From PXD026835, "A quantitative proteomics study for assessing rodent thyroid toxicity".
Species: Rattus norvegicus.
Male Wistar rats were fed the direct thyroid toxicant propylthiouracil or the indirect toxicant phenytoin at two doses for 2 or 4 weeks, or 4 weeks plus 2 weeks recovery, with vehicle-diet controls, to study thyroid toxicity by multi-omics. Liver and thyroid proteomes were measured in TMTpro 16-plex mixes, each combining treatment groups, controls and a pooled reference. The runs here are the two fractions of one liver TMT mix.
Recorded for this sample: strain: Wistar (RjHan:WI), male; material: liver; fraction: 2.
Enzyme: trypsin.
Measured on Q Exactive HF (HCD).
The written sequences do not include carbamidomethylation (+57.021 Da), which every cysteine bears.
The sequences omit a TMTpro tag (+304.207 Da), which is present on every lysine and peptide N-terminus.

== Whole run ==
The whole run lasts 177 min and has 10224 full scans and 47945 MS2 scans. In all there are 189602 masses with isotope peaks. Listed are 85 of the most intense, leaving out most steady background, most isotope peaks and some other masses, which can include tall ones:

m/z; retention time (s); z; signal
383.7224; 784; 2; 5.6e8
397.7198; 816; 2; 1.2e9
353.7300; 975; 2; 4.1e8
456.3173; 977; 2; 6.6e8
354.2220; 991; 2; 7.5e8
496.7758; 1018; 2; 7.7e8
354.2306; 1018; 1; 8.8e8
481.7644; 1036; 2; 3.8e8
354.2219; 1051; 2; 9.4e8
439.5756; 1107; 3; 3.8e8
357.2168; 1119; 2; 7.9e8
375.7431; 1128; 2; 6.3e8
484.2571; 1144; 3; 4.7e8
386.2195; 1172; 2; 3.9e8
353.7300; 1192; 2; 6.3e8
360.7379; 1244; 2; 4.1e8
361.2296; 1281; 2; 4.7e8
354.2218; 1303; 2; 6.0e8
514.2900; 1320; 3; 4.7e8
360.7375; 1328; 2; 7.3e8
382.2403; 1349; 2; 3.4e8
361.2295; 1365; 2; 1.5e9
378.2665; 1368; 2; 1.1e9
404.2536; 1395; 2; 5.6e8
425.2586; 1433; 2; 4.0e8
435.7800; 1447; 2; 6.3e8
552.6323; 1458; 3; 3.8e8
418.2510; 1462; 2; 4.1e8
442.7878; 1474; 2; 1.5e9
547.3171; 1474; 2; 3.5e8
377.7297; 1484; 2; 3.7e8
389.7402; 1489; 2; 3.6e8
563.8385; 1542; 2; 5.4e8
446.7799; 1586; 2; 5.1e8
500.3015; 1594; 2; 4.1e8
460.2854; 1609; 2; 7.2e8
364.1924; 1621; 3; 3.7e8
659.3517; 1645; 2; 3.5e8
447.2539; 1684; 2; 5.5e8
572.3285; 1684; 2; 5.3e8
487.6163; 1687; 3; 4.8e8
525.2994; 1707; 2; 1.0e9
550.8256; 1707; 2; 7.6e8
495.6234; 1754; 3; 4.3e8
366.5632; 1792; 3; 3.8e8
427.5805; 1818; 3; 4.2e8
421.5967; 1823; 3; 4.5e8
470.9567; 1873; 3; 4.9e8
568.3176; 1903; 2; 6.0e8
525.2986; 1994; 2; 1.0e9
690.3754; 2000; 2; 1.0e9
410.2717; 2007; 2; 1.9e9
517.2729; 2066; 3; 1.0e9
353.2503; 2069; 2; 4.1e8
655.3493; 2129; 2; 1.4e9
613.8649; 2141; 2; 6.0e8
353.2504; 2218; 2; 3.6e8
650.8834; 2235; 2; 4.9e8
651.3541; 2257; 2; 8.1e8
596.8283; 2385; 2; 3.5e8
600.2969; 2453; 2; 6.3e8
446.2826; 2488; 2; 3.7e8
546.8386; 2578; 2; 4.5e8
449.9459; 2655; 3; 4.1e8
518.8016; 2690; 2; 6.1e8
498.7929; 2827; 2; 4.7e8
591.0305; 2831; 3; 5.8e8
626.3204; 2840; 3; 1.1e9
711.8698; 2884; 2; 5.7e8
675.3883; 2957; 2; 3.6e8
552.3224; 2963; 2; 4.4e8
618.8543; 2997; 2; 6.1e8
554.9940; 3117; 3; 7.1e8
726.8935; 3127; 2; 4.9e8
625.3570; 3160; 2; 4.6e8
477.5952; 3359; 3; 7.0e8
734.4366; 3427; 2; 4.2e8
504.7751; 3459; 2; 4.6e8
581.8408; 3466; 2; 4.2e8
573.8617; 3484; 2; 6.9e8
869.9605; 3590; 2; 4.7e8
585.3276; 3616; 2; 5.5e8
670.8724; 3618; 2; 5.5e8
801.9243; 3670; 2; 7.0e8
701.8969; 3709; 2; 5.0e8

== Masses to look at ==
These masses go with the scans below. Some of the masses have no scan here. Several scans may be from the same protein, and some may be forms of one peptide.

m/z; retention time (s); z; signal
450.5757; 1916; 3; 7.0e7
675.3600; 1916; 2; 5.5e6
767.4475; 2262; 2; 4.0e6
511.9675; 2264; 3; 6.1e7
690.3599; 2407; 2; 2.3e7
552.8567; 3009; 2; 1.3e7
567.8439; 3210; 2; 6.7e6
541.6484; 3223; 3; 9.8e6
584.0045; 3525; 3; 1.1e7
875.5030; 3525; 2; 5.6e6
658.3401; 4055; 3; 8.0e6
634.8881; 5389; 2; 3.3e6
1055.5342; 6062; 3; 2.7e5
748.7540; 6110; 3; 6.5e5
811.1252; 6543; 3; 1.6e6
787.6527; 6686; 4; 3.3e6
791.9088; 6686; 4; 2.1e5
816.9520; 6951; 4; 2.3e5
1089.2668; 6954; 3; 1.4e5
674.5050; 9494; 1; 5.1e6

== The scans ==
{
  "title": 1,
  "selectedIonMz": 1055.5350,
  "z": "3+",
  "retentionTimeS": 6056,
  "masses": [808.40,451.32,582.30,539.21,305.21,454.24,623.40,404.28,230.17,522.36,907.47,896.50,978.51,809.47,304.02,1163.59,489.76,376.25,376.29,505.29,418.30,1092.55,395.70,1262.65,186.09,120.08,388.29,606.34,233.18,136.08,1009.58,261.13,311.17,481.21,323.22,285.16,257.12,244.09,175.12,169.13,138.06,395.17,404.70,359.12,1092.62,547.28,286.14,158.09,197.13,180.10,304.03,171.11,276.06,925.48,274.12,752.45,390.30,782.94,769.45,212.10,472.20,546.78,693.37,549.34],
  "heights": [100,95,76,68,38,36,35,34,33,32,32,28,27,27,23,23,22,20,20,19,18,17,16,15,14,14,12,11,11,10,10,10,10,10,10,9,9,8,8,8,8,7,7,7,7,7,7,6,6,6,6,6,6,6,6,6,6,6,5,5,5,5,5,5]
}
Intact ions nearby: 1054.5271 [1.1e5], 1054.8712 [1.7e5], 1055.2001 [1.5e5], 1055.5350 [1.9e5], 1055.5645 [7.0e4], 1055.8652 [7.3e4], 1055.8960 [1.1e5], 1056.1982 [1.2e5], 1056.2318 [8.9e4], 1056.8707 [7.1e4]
What each peak is: 451.32 y1, 522.36 y2, 623.40 y3, 752.45 y4, 809.47 y5, 896.50 y6, 1009.58 y7, 376.25 b1, 505.29 b2, 606.34 b3, 693.37 b4, 808.40 b5, 907.47 b6, 978.51 b7, 1092.55 b8, 1163.59 b9, 1262.65 b10, 1092.62 y8-CH4SO, 158.09 int(AN-CO), 171.11 int(VA), 186.09 int(AN), 244.09 int(DGA), 257.12 int(ANA), 261.13 int(IM[+15.9949]), 274.12 int(CI), 276.06 int(DC), 285.16 int(VAN), 286.14 int(DVA), 359.12 int(DGAD), 305.21 intact tag
Likeliest peptide: AETSDVANAVLDGADCIM[+15.9949]LSGETAK via the M+2 peak (confidence 0.99)
Source protein: Pyruvate kinase PKLR (Pklr, P12928)

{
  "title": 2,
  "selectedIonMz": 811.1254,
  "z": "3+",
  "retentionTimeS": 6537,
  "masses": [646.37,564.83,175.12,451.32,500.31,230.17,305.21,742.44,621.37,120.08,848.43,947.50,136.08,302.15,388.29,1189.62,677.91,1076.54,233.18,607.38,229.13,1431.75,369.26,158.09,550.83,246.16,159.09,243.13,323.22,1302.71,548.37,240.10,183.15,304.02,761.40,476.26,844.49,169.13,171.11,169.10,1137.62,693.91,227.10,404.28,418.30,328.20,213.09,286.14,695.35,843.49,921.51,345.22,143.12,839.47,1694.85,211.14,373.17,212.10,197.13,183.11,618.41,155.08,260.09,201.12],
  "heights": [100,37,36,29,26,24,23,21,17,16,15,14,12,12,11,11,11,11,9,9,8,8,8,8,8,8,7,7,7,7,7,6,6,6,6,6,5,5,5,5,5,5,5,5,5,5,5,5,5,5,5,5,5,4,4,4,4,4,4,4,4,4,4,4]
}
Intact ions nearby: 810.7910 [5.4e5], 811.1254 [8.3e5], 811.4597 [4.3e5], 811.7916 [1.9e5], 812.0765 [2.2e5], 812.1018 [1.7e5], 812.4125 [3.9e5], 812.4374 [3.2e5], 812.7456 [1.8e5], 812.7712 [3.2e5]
What each peak is: 175.12 y1, 246.16 y2, 345.22 y3, 476.26 y4, 646.37 y6, 761.40 y7, 848.43 y8, 947.50 y9, 1076.54 y10, 1189.62 y11, 1302.71 y12, 1431.75 y13, 369.26 b1++, 500.31 b3++, 564.83 b4++, 621.37 b5++, 677.91 b6++, 742.44 b7++, 921.51 b11++, 158.09 y1-NH3, 229.13 y2-NH3, 328.20 y3-NH3, 143.12 int(GI-CO), 171.11 int(GI), 243.13 int(EI), 260.09 int(SDG), 286.14 int(DGI), 302.15 int(GIM), 373.17 int(SDGI), 120.08 Imm-F, 305.21 intact tag
Likeliest peptide: KFDEILEVSDGIMVAR via the M+1 peak (confidence 0.99)
Source protein: Pyruvate kinase PKLR (Pklr, P12928)

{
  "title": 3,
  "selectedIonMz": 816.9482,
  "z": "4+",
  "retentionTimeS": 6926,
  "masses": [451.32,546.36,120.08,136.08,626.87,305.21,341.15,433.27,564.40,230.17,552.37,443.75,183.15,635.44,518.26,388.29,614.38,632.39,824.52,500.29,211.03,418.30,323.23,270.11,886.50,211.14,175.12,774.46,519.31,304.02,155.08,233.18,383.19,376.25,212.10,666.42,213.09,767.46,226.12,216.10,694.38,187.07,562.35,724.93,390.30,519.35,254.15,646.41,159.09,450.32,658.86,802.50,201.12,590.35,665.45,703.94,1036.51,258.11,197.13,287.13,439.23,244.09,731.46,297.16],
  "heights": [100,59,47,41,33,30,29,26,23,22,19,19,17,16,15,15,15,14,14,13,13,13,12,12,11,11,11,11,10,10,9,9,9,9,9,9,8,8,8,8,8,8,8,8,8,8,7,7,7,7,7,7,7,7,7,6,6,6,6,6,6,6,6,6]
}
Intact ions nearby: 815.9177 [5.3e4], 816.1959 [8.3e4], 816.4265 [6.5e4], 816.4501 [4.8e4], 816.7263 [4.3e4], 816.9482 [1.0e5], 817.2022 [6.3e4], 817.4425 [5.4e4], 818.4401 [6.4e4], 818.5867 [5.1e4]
What each peak is: 451.32 y1, 552.37 y2, 665.45 y3, 626.87 b6++, 724.93 b8++, 774.46 b9++, 305.21 intact tag
Likeliest peptide: CNLAGKPVVCATQ[+0.9840]MLESMITK (confidence 0.40) / CNLAGKPVVCATQMLESMITK via the M+1 peak (confidence 0.40) / something else (confidence 0.20)
Source protein: Pyruvate kinase PKLR (Pklr, P12928), if the peptide is right

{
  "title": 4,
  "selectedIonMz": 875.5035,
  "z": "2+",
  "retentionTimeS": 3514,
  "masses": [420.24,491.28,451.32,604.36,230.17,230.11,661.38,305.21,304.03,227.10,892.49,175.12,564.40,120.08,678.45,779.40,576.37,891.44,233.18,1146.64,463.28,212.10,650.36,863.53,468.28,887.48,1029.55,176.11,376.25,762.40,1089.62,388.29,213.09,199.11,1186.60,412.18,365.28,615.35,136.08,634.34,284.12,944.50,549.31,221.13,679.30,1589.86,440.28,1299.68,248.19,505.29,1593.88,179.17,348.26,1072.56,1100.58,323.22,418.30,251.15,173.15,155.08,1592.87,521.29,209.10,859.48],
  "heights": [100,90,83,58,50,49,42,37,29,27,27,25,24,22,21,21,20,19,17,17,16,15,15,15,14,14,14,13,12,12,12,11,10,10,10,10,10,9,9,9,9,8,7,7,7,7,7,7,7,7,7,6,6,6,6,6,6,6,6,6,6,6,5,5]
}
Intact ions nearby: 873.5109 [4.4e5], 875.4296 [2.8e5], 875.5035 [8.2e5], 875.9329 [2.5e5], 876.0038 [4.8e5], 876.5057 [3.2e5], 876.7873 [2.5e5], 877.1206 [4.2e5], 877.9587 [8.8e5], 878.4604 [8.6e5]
What each peak is: 451.32 y1, 564.40 y2, 678.45 y3, 863.53 y5, 1089.62 y7, 1146.64 y8, 420.24 b1, 491.28 b2, 604.36 b3, 661.38 b4, 887.48 b6, 944.50 b7, 1072.56 b8, 1186.60 b9, 1299.68 b10, 463.28 a2, 576.37 a3, 859.48 a6, 155.08 int(GP), 199.11 int(PE-CO), 227.10 int(PE), 284.12 int(GPE), 412.18 int(PEGQ), 305.21 intact tag
Likeliest peptide: DALGPEGQNIK (confidence 0.99)
Source protein: Pyruvate kinase PKLR (Pklr, P12928)

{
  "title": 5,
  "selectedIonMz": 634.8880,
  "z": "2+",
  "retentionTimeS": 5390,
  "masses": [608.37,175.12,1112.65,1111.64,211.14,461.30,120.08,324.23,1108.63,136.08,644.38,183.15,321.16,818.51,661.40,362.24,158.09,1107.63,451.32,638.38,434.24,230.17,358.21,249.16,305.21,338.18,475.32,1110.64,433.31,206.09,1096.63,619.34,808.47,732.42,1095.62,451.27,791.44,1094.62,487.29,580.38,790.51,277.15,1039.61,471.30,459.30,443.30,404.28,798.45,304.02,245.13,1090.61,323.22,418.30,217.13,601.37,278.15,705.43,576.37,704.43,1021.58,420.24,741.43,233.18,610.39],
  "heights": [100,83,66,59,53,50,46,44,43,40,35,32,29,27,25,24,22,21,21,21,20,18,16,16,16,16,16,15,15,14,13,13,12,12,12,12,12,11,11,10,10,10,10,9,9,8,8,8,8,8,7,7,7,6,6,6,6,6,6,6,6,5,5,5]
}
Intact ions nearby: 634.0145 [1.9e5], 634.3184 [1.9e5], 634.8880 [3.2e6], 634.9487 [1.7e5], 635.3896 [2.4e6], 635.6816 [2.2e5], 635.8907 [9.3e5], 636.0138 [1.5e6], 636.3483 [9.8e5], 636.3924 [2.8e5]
What each peak is: 175.12 y1, 338.18 y2, 451.27 y3, 661.40 y5, 808.47 y6, 362.24 b1, 461.30 b2, 608.37 b3, 705.43 b4, 818.51 b5, 158.09 y1-NH3, 321.16 y2-NH3, 434.24 y3-NH3, 644.38 y5-NH3, 791.44 y6-NH3, 433.31 a2, 580.38 a3, 790.51 a5, 183.15 int(PL-CO), 211.14 int(PL), 217.13 int(FP-CO), 245.13 int(FP), 249.16 int(LY-CO), 277.15 int(LY), 324.23 int(PLL), 358.21 int(FPL), 471.30 int(FPLL), 487.29 int(PLLY), 120.08 Imm-F, 136.08 Imm-Y, 305.21 intact tag
Likeliest peptide: GVFPLLYR (confidence 0.99)
Source protein: Pyruvate kinase PKLR (Pklr, P12928)

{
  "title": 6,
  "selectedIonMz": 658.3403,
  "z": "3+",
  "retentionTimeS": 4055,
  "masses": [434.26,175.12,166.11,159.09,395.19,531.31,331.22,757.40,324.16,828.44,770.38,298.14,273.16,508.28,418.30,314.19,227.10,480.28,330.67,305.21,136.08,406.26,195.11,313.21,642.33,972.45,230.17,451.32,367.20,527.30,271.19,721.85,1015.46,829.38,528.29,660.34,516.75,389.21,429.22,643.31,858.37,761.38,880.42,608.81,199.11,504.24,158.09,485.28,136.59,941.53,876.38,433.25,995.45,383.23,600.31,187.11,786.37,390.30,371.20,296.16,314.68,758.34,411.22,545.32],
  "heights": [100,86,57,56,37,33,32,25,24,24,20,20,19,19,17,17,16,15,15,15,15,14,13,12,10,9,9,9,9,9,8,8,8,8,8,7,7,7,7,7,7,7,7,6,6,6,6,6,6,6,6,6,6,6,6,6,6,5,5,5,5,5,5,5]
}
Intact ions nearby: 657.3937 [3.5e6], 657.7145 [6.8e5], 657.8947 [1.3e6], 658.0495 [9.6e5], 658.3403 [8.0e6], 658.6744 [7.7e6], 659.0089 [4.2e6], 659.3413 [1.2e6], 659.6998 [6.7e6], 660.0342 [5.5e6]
What each peak is: 175.12 y1, 331.22 y2, 166.11 y2++, 545.32 y4, 273.16 y4++, 660.34 y5, 330.67 y5++, 516.75 y8++, 608.81 y10++, 721.85 y12++, 770.38 y13++, 434.26 b1, 531.31 b2, 757.40 b4, 828.44 b5, 941.53 b6, 158.09 y1-NH3, 313.21 y2-H2O, 314.19 y2-NH3, 429.22 y3-NH3, 527.30 y4-H2O, 528.29 y4-NH3, 642.33 y5-H2O, 643.31 y5-NH3, 758.34 y6-NH3, 829.38 y7-NH3, 1015.46 y8-NH3, 761.38 y13-H2O++, 406.26 a1, 195.11 int(PP), 199.11 int(PE-CO), 227.10 int(PE), 298.14 int(PEA), 324.16 int(PPE), 371.20 int(VDR), 395.19 int(PPEA), 411.22 int(PEAI), 508.28 int(PPEAI), 159.09 Imm-W, 305.21 intact tag
Likeliest peptide: EPPEAIWADDVDRR (confidence 0.99)
Source protein: Pyruvate kinase PKLR (Pklr, P12928)

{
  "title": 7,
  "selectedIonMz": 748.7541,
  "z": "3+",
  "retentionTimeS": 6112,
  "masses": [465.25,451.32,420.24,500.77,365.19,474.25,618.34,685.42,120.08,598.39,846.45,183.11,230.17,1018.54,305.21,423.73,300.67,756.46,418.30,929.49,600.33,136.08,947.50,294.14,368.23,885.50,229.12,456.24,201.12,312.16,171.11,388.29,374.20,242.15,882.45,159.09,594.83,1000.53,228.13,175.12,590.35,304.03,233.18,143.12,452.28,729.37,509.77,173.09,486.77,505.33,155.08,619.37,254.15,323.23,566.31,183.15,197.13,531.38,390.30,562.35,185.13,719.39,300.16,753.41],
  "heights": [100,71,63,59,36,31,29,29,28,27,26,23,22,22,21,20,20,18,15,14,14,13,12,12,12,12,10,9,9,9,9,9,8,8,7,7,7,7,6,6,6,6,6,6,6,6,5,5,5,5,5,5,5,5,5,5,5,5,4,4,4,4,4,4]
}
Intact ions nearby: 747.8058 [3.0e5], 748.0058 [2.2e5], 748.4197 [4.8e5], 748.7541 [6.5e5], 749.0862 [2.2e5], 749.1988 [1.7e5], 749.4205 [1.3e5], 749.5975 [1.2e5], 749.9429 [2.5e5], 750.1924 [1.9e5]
What each peak is: 451.32 y1, 598.39 y2, 685.42 y3, 756.46 y4, 885.50 y5, 420.24 b1, 618.34 b3, 846.45 b5, 947.50 b6, 1018.54 b7, 600.33 b3-H2O, 729.37 b4-H2O, 929.49 b6-H2O, 1000.53 b7-H2O, 590.35 a3, 228.13 int(GAV), 242.15 int(AIG), 300.16 int(AVE), 120.08 Imm-F, 305.21 intact tag
Likeliest peptide: DPTEVTAIGAVEASFK via the M+1 peak (confidence 0.99)
Source protein: Pyruvate kinase PKLR (Pklr, P12928)

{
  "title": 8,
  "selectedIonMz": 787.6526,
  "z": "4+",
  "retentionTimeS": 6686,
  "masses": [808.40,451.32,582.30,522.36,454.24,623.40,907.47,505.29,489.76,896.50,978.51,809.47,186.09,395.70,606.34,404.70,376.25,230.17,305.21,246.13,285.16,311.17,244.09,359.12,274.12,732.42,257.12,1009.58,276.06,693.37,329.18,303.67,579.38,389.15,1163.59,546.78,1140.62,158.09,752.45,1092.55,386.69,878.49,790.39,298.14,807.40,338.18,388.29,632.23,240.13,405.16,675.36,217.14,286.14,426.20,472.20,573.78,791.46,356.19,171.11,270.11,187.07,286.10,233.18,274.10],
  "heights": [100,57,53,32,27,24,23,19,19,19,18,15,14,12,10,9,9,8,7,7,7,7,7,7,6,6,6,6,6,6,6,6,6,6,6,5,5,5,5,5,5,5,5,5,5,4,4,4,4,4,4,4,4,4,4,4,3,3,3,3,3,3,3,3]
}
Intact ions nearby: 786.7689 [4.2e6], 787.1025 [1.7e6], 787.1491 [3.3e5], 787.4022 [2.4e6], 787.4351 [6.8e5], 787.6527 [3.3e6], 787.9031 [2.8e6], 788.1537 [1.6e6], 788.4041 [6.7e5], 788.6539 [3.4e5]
What each peak is: 451.32 y1, 522.36 y2, 623.40 y3, 752.45 y4, 809.47 y5, 896.50 y6, 1009.58 y7, 1140.62 y8, 376.25 b1, 505.29 b2, 606.34 b3, 693.37 b4, 808.40 b5, 907.47 b6, 978.51 b7, 1092.55 b8, 1163.59 b9, 791.46 y5-H2O, 878.49 y6-H2O, 675.36 b4-H2O, 790.39 b5-H2O, 158.09 int(AN-CO), 171.11 int(VA), 186.09 int(AN), 187.07 int(AD), 244.09 int(DGA), 246.13 int(CI-CO), 257.12 int(ANA), 274.10 int(SGE), 274.12 int(CI), 276.06 int(DC), 285.16 int(VAN), 286.14 int(DVA), 356.19 int(VANA), 359.12 int(DGAD), 389.15 int(DCI), 405.16 int(CIM), 305.21 intact tag
Likeliest peptide: AETSDVANAVLDGADCIMLSGETAK via the M+1 peak (confidence 0.99)
Source protein: Pyruvate kinase PKLR (Pklr, P12928)

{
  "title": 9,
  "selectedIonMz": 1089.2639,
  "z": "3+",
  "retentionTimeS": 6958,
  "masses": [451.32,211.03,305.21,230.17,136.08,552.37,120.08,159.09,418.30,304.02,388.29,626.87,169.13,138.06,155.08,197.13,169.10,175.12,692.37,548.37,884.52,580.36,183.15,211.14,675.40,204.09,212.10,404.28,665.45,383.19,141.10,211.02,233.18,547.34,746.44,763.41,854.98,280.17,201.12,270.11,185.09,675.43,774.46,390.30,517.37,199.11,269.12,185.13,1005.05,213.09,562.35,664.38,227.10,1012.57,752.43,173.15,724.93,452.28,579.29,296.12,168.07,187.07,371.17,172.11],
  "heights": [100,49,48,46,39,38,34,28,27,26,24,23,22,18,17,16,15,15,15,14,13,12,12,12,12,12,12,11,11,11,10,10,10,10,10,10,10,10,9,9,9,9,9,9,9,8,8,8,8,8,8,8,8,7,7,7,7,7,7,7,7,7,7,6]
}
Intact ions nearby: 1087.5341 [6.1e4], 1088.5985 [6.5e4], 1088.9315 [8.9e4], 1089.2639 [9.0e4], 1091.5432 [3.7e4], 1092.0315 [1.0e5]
What each peak is: 451.32 y1, 552.37 y2, 665.45 y3, 1012.57 y6, 579.29 b2, 692.37 b3, 763.41 b4, 626.87 b6++, 675.40 b7++, 724.93 b8++, 774.46 b9++, 664.38 a3, 305.21 intact tag
Likeliest peptide: CNLAGKPVVCATQMLESMITK via the M+2 peak (confidence 0.65) / CNLAGKPVVCATQ[+0.9840]MLESMITK via the M+1 peak (confidence 0.35)
Source protein: Pyruvate kinase PKLR (Pklr, P12928)

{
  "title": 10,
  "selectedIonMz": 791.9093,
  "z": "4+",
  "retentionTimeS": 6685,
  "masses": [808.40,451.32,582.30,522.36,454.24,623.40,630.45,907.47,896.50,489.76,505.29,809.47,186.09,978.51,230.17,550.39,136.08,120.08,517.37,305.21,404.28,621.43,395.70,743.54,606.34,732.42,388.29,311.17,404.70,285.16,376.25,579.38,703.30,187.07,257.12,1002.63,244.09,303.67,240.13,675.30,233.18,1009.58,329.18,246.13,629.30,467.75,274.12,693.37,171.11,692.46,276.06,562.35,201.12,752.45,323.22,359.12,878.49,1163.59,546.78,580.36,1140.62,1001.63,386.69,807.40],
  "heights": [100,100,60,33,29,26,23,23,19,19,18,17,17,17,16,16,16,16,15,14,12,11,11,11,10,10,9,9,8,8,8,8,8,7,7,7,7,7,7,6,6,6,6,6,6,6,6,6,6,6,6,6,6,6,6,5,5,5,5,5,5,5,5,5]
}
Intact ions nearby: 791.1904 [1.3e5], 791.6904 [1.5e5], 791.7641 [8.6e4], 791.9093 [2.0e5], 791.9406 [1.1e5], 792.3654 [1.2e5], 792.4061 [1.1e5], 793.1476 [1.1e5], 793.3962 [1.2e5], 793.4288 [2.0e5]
What each peak is: 451.32 y1, 522.36 y2, 623.40 y3, 752.45 y4, 809.47 y5, 896.50 y6, 1009.58 y7, 376.25 b1, 505.29 b2, 606.34 b3, 693.37 b4, 808.40 b5, 907.47 b6, 978.51 b7, 1163.59 b9, 878.49 y6-H2O, 171.11 int(VA), 186.09 int(AN), 187.07 int(AD), 201.12 int(LS), 244.09 int(DGA), 246.13 int(CI-CO), 257.12 int(ANA), 274.12 int(CI), 276.06 int(DC), 285.16 int(VAN), 359.12 int(DGAD), 305.21 intact tag
Likeliest peptide: AETSDVANAVLDGADCIM[+15.9949]LSGETAK via the M+2 peak (confidence 0.90)
Source protein: Pyruvate kinase PKLR (Pklr, P12928)

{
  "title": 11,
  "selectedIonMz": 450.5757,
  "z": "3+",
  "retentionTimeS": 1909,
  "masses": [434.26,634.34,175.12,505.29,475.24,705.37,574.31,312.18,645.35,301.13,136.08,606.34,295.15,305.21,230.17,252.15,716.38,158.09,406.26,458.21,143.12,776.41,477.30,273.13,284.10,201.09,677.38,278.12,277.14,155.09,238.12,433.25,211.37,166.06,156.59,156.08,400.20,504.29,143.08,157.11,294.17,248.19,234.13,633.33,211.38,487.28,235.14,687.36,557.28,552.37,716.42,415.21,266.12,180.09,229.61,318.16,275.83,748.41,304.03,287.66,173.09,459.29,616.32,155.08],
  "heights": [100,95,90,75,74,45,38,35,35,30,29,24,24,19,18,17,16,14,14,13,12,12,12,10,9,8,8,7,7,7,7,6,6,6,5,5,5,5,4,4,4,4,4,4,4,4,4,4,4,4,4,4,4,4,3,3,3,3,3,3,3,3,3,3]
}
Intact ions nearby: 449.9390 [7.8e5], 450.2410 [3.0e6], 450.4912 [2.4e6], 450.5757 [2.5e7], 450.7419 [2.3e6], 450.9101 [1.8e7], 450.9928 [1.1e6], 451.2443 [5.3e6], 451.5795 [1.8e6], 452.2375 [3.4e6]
What each peak is: 175.12 y1, 312.18 y2, 156.59 y2++, 475.24 y3, 238.12 y3++, 574.31 y4, 287.66 y4++, 645.35 y5, 716.38 y6, 434.26 b1, 505.29 b2, 634.34 b3, 705.37 b4, 776.41 b5, 157.11 y1-H2O, 158.09 y1-NH3, 294.17 y2-H2O, 295.15 y2-NH3, 458.21 y3-NH3, 229.61 y3-NH3++, 557.28 y4-NH3, 487.28 b2-H2O, 616.32 b3-H2O, 687.36 b4-H2O, 406.26 a1, 477.30 a2, 606.34 a3, 677.38 a4, 748.41 a5, 143.08 int(AA), 173.09 int(AE-CO), 201.09 int(AE), 273.13 int(YH-CO), 301.13 int(YH), 400.20 int(VYH), 136.08 Imm-Y, 305.21 intact tag
Likeliest peptide: EAEAAVYHR (confidence 0.99)
Source protein: Pyruvate kinase PKLR (Pklr, P12928)

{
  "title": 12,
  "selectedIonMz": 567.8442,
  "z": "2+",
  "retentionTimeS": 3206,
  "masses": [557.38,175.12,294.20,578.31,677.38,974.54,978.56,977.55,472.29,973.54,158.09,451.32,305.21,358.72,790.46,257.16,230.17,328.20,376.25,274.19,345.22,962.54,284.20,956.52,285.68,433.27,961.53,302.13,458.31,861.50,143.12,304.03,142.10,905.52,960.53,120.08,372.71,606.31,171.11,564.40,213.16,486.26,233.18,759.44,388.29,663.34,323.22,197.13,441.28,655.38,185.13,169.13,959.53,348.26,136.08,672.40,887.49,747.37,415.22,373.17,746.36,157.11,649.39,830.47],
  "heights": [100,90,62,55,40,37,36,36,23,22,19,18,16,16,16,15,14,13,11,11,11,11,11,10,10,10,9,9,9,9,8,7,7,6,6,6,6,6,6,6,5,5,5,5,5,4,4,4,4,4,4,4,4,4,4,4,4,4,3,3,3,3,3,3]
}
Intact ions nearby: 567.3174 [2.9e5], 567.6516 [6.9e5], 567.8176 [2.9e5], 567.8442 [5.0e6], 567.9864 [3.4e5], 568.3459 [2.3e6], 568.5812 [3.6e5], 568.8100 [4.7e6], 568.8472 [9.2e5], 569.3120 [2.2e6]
What each peak is: 175.12 y1, 274.19 y2, 345.22 y3, 458.31 y4, 557.38 y5, 672.40 y6, 759.44 y7, 376.25 b1, 578.31 b3, 677.38 b4, 790.46 b5, 861.50 b6, 157.11 y1-H2O, 158.09 y1-NH3, 257.16 y2-NH3, 328.20 y3-NH3, 441.28 y4-NH3, 655.38 y6-NH3, 348.26 a1, 649.39 a4, 143.12 int(AV-CO), 171.11 int(AV), 185.13 int(LA), 213.16 int(VL), 284.20 int(VLA), 302.13 int(SDV), 415.22 int(SDVL), 305.21 intact tag
Likeliest peptide: ASDVLAVR (confidence 0.99)
Source protein: Pyruvate kinase PKLR (Pklr, P12928)

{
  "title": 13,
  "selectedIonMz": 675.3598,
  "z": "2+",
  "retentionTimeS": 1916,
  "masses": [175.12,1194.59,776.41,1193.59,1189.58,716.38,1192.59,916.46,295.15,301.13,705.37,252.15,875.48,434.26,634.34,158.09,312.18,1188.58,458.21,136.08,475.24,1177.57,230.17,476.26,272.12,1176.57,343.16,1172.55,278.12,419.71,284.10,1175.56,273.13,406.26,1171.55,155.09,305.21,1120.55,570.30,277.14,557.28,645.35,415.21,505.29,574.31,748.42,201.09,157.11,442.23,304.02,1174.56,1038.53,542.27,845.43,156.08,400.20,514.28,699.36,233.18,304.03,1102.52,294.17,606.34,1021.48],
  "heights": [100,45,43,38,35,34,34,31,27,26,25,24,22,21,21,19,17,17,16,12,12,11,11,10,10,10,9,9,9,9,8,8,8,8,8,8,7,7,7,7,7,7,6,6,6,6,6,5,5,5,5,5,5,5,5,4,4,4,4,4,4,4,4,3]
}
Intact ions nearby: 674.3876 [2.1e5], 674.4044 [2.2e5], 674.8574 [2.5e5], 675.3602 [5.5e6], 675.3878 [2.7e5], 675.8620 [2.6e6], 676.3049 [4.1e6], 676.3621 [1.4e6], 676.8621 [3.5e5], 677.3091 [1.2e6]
The same neutral mass as scan 11, in a different charge state and at about the same time. Recurring here: scan 11's b4, b5, y1, y2, y3, y4, y5 and y6.
What each peak is: 175.12 y1, 312.18 y2, 475.24 y3, 574.31 y4, 645.35 y5, 716.38 y6, 845.43 y7, 916.46 y8, 434.26 b1, 505.29 b2, 634.34 b3, 705.37 b4, 776.41 b5, 875.48 b6, 1038.53 b7, 157.11 y1-H2O, 158.09 y1-NH3, 294.17 y2-H2O, 295.15 y2-NH3, 458.21 y3-NH3, 557.28 y4-NH3, 699.36 y6-NH3, 406.26 a1, 606.34 a3, 748.42 a5, 201.09 int(AE), 272.12 int(AEA), 273.13 int(YH-CO), 301.13 int(YH), 343.16 int(AEAA), 400.20 int(VYH), 136.08 Imm-Y, 305.21 intact tag
Likeliest peptide: EAEAAVYHR (confidence 0.99)
Source protein: Pyruvate kinase PKLR (Pklr, P12928)

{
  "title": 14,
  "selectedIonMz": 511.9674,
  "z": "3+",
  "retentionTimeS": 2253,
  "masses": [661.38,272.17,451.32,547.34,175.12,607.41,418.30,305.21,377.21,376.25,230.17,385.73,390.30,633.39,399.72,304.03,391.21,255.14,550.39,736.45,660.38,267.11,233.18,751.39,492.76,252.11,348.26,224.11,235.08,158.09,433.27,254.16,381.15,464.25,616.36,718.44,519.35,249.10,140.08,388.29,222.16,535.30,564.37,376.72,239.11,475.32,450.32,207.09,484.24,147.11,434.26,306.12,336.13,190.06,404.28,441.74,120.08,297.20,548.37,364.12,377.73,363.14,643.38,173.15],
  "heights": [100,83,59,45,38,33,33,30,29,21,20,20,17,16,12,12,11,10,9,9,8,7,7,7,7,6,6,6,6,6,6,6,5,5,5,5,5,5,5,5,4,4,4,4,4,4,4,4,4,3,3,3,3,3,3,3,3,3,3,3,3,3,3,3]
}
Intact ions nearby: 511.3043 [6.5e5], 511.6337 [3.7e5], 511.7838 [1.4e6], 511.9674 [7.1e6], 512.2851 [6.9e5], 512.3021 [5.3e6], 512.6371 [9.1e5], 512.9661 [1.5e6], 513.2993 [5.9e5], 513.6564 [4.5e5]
What each peak is: 451.32 y1, 550.39 y2, 607.41 y3, 736.45 y4, 418.30 b1, 547.34 b2, 661.38 b3, 399.72 b4++, 464.25 b5++, 492.76 b6++, 718.44 y4-H2O, 643.38 b3-H2O, 391.21 b4-NH3++, 484.24 b6-NH3++, 390.30 a1, 519.35 a2, 633.39 a3, 224.11 int(NH-CO), 239.11 int(HE-CO), 249.10 int(HE-H2O), 252.11 int(NH), 267.11 int(HE), 363.14 int(ENH-H2O), 381.15 int(ENH), 305.21 intact tag
Likeliest peptide: IENHEGVK (confidence 0.99)
Source protein: Pyruvate kinase PKLR (Pklr, P12928)

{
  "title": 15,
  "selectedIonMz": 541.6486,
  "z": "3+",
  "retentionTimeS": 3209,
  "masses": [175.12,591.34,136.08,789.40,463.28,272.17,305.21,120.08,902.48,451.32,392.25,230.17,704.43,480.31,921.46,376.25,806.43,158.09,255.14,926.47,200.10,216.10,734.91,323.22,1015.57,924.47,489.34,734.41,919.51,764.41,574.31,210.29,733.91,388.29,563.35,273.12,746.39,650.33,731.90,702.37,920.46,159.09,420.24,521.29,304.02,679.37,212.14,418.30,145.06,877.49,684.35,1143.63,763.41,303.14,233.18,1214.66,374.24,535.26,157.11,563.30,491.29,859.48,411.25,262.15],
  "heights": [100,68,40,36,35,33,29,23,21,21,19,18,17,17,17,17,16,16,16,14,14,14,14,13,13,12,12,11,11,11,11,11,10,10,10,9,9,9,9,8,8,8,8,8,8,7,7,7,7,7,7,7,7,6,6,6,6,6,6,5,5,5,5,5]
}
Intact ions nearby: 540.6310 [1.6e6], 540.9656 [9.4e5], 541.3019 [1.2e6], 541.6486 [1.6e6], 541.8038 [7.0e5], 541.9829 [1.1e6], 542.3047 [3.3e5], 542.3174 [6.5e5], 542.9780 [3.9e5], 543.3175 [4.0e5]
What each peak is: 175.12 y1, 272.17 y2, 806.43 y6, 919.51 y7, 392.25 b1, 463.28 b2, 591.34 b3, 704.43 b4, 157.11 y1-H2O, 158.09 y1-NH3, 255.14 y2-NH3, 411.25 y3-NH3, 702.37 y5-NH3, 789.40 y6-NH3, 902.48 y7-NH3, 1143.63 y9-NH3, 1214.66 y10-NH3, 574.31 b3-NH3, 1015.57 b7-NH3, 563.35 a3, 200.10 int(AQ), 216.10 int(SQ), 535.26 int(SQYR), 136.08 Imm-Y, 305.21 intact tag
Likeliest peptide: SAQLLSQYRPR (confidence 0.99)
Source protein: Pyruvate kinase PKLR (Pklr, P12928)

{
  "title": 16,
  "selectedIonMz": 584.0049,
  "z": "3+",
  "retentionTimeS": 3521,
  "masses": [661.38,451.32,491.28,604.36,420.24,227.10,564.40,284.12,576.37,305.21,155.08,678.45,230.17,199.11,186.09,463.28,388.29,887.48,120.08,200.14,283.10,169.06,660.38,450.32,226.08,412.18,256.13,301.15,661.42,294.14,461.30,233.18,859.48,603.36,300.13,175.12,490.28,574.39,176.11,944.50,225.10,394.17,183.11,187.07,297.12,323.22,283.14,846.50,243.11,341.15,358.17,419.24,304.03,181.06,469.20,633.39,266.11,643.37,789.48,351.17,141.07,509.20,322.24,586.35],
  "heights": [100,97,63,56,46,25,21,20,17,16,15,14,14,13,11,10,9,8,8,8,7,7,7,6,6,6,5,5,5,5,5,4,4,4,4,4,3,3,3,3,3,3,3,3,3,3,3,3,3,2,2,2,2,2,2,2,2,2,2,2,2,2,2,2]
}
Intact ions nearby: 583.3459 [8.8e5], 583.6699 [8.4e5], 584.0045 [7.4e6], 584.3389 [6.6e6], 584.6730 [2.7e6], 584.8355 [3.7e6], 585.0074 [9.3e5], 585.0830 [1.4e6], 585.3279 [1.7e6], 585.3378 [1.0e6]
Same neutral mass as scan 4, at another charge and at about the same time. Recurring here: that scan's b2, b3, b4, b6, b7, y1, y2 and y3.
What each peak is: 451.32 y1, 564.40 y2, 678.45 y3, 420.24 b1, 491.28 b2, 604.36 b3, 661.38 b4, 887.48 b6, 944.50 b7, 661.42 y3-NH3, 789.48 y4-NH3, 846.50 y5-NH3, 586.35 b3-H2O, 643.37 b4-H2O, 463.28 a2, 576.37 a3, 633.39 a4, 859.48 a6, 155.08 int(GP), 169.06 int(EG-H2O), 186.09 int(GQ), 187.07 int(EG), 199.11 int(PE-CO), 227.10 int(PE), 243.11 int(QN), 266.11 int(GPE-H2O), 284.12 int(GPE), 300.13 int(GQN), 341.15 int(GPEG), 412.18 int(PEGQ), 305.21 intact tag
Likeliest peptide: DALGPEGQNIK (confidence 0.99)
Source protein: Pyruvate kinase PKLR (Pklr, P12928)

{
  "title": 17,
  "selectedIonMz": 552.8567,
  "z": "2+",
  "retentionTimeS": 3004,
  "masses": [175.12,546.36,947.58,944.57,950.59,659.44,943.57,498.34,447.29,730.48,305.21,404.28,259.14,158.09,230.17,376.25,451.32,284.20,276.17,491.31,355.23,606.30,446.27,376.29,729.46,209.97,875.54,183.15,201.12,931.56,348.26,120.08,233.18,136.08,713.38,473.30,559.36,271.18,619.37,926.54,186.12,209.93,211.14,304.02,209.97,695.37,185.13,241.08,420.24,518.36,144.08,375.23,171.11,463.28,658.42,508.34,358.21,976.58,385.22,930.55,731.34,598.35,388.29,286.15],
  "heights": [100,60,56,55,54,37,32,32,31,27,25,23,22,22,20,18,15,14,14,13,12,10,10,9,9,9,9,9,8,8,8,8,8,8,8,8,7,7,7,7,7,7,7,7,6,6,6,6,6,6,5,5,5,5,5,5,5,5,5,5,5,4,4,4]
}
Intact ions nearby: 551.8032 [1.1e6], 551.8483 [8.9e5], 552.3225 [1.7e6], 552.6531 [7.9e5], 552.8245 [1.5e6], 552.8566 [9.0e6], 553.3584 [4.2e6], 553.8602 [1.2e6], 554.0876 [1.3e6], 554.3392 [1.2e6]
What each peak is: 175.12 y1, 276.17 y2, 375.23 y3, 446.27 y4, 559.36 y5, 658.42 y6, 729.46 y7, 376.25 b1, 447.29 b2, 546.36 b3, 659.44 b4, 730.48 b5, 158.09 y1-NH3, 259.14 y2-NH3, 358.21 y3-NH3, 271.18 y5-H2O++, 348.26 a1, 518.36 a3, 171.11 int(AV), 185.13 int(IA), 201.12 int(VT), 284.20 int(AVI), 355.23 int(AVIA), 305.21 intact tag
Likeliest peptide: AAVIAVTR (confidence 0.99)
Source protein: Pyruvate kinase PKLR (Pklr, P12928)

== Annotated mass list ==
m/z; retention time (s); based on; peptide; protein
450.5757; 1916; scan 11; EAEAAVYHR; Pklr
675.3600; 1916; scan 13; EAEAAVYHR; Pklr
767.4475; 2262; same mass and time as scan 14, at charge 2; IENHEGVK; Pklr
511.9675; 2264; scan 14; IENHEGVK; Pklr
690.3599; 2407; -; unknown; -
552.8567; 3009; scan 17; AAVIAVTR; Pklr
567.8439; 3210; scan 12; ASDVLAVR; Pklr
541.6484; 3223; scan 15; SAQLLSQYRPR; Pklr
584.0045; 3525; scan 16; DALGPEGQNIK; Pklr
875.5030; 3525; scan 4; DALGPEGQNIK; Pklr
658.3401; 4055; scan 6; EPPEAIWADDVDRR; Pklr
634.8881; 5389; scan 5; GVFPLLYR; Pklr
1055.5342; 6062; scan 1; AETSDVANAVLDGADCIM[+15.9949]LSGETAK via the M+2 peak; Pklr
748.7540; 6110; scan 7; DPTEVTAIGAVEASFK via the M+1 peak; Pklr
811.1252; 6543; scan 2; KFDEILEVSDGIMVAR via the M+1 peak; Pklr
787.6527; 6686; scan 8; AETSDVANAVLDGADCIMLSGETAK via the M+1 peak; Pklr
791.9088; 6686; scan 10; AETSDVANAVLDGADCIM[+15.9949]LSGETAK via the M+2 peak; Pklr
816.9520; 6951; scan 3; CNLAGKPVVCATQ[+0.9840]MLESMITK (only a guess); Pklr, if the peptide is right
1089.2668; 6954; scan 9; CNLAGKPVVCATQMLESMITK via the M+2 peak (uncertain); Pklr
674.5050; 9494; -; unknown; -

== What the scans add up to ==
- Scans 1, 2, 4, 5, 6, 7, 8, 9, 10, 11, 12, 13, 14, 15, 16 and 17: 12 peptides of Pyruvate kinase PKLR (Pklr, P12928). These scans cover residues 291-309, 314-337, 360-380, 386-410, 427-435, 450-465, 480-498 and 511-532 of its 574 residues. Scan 3 may belong here too.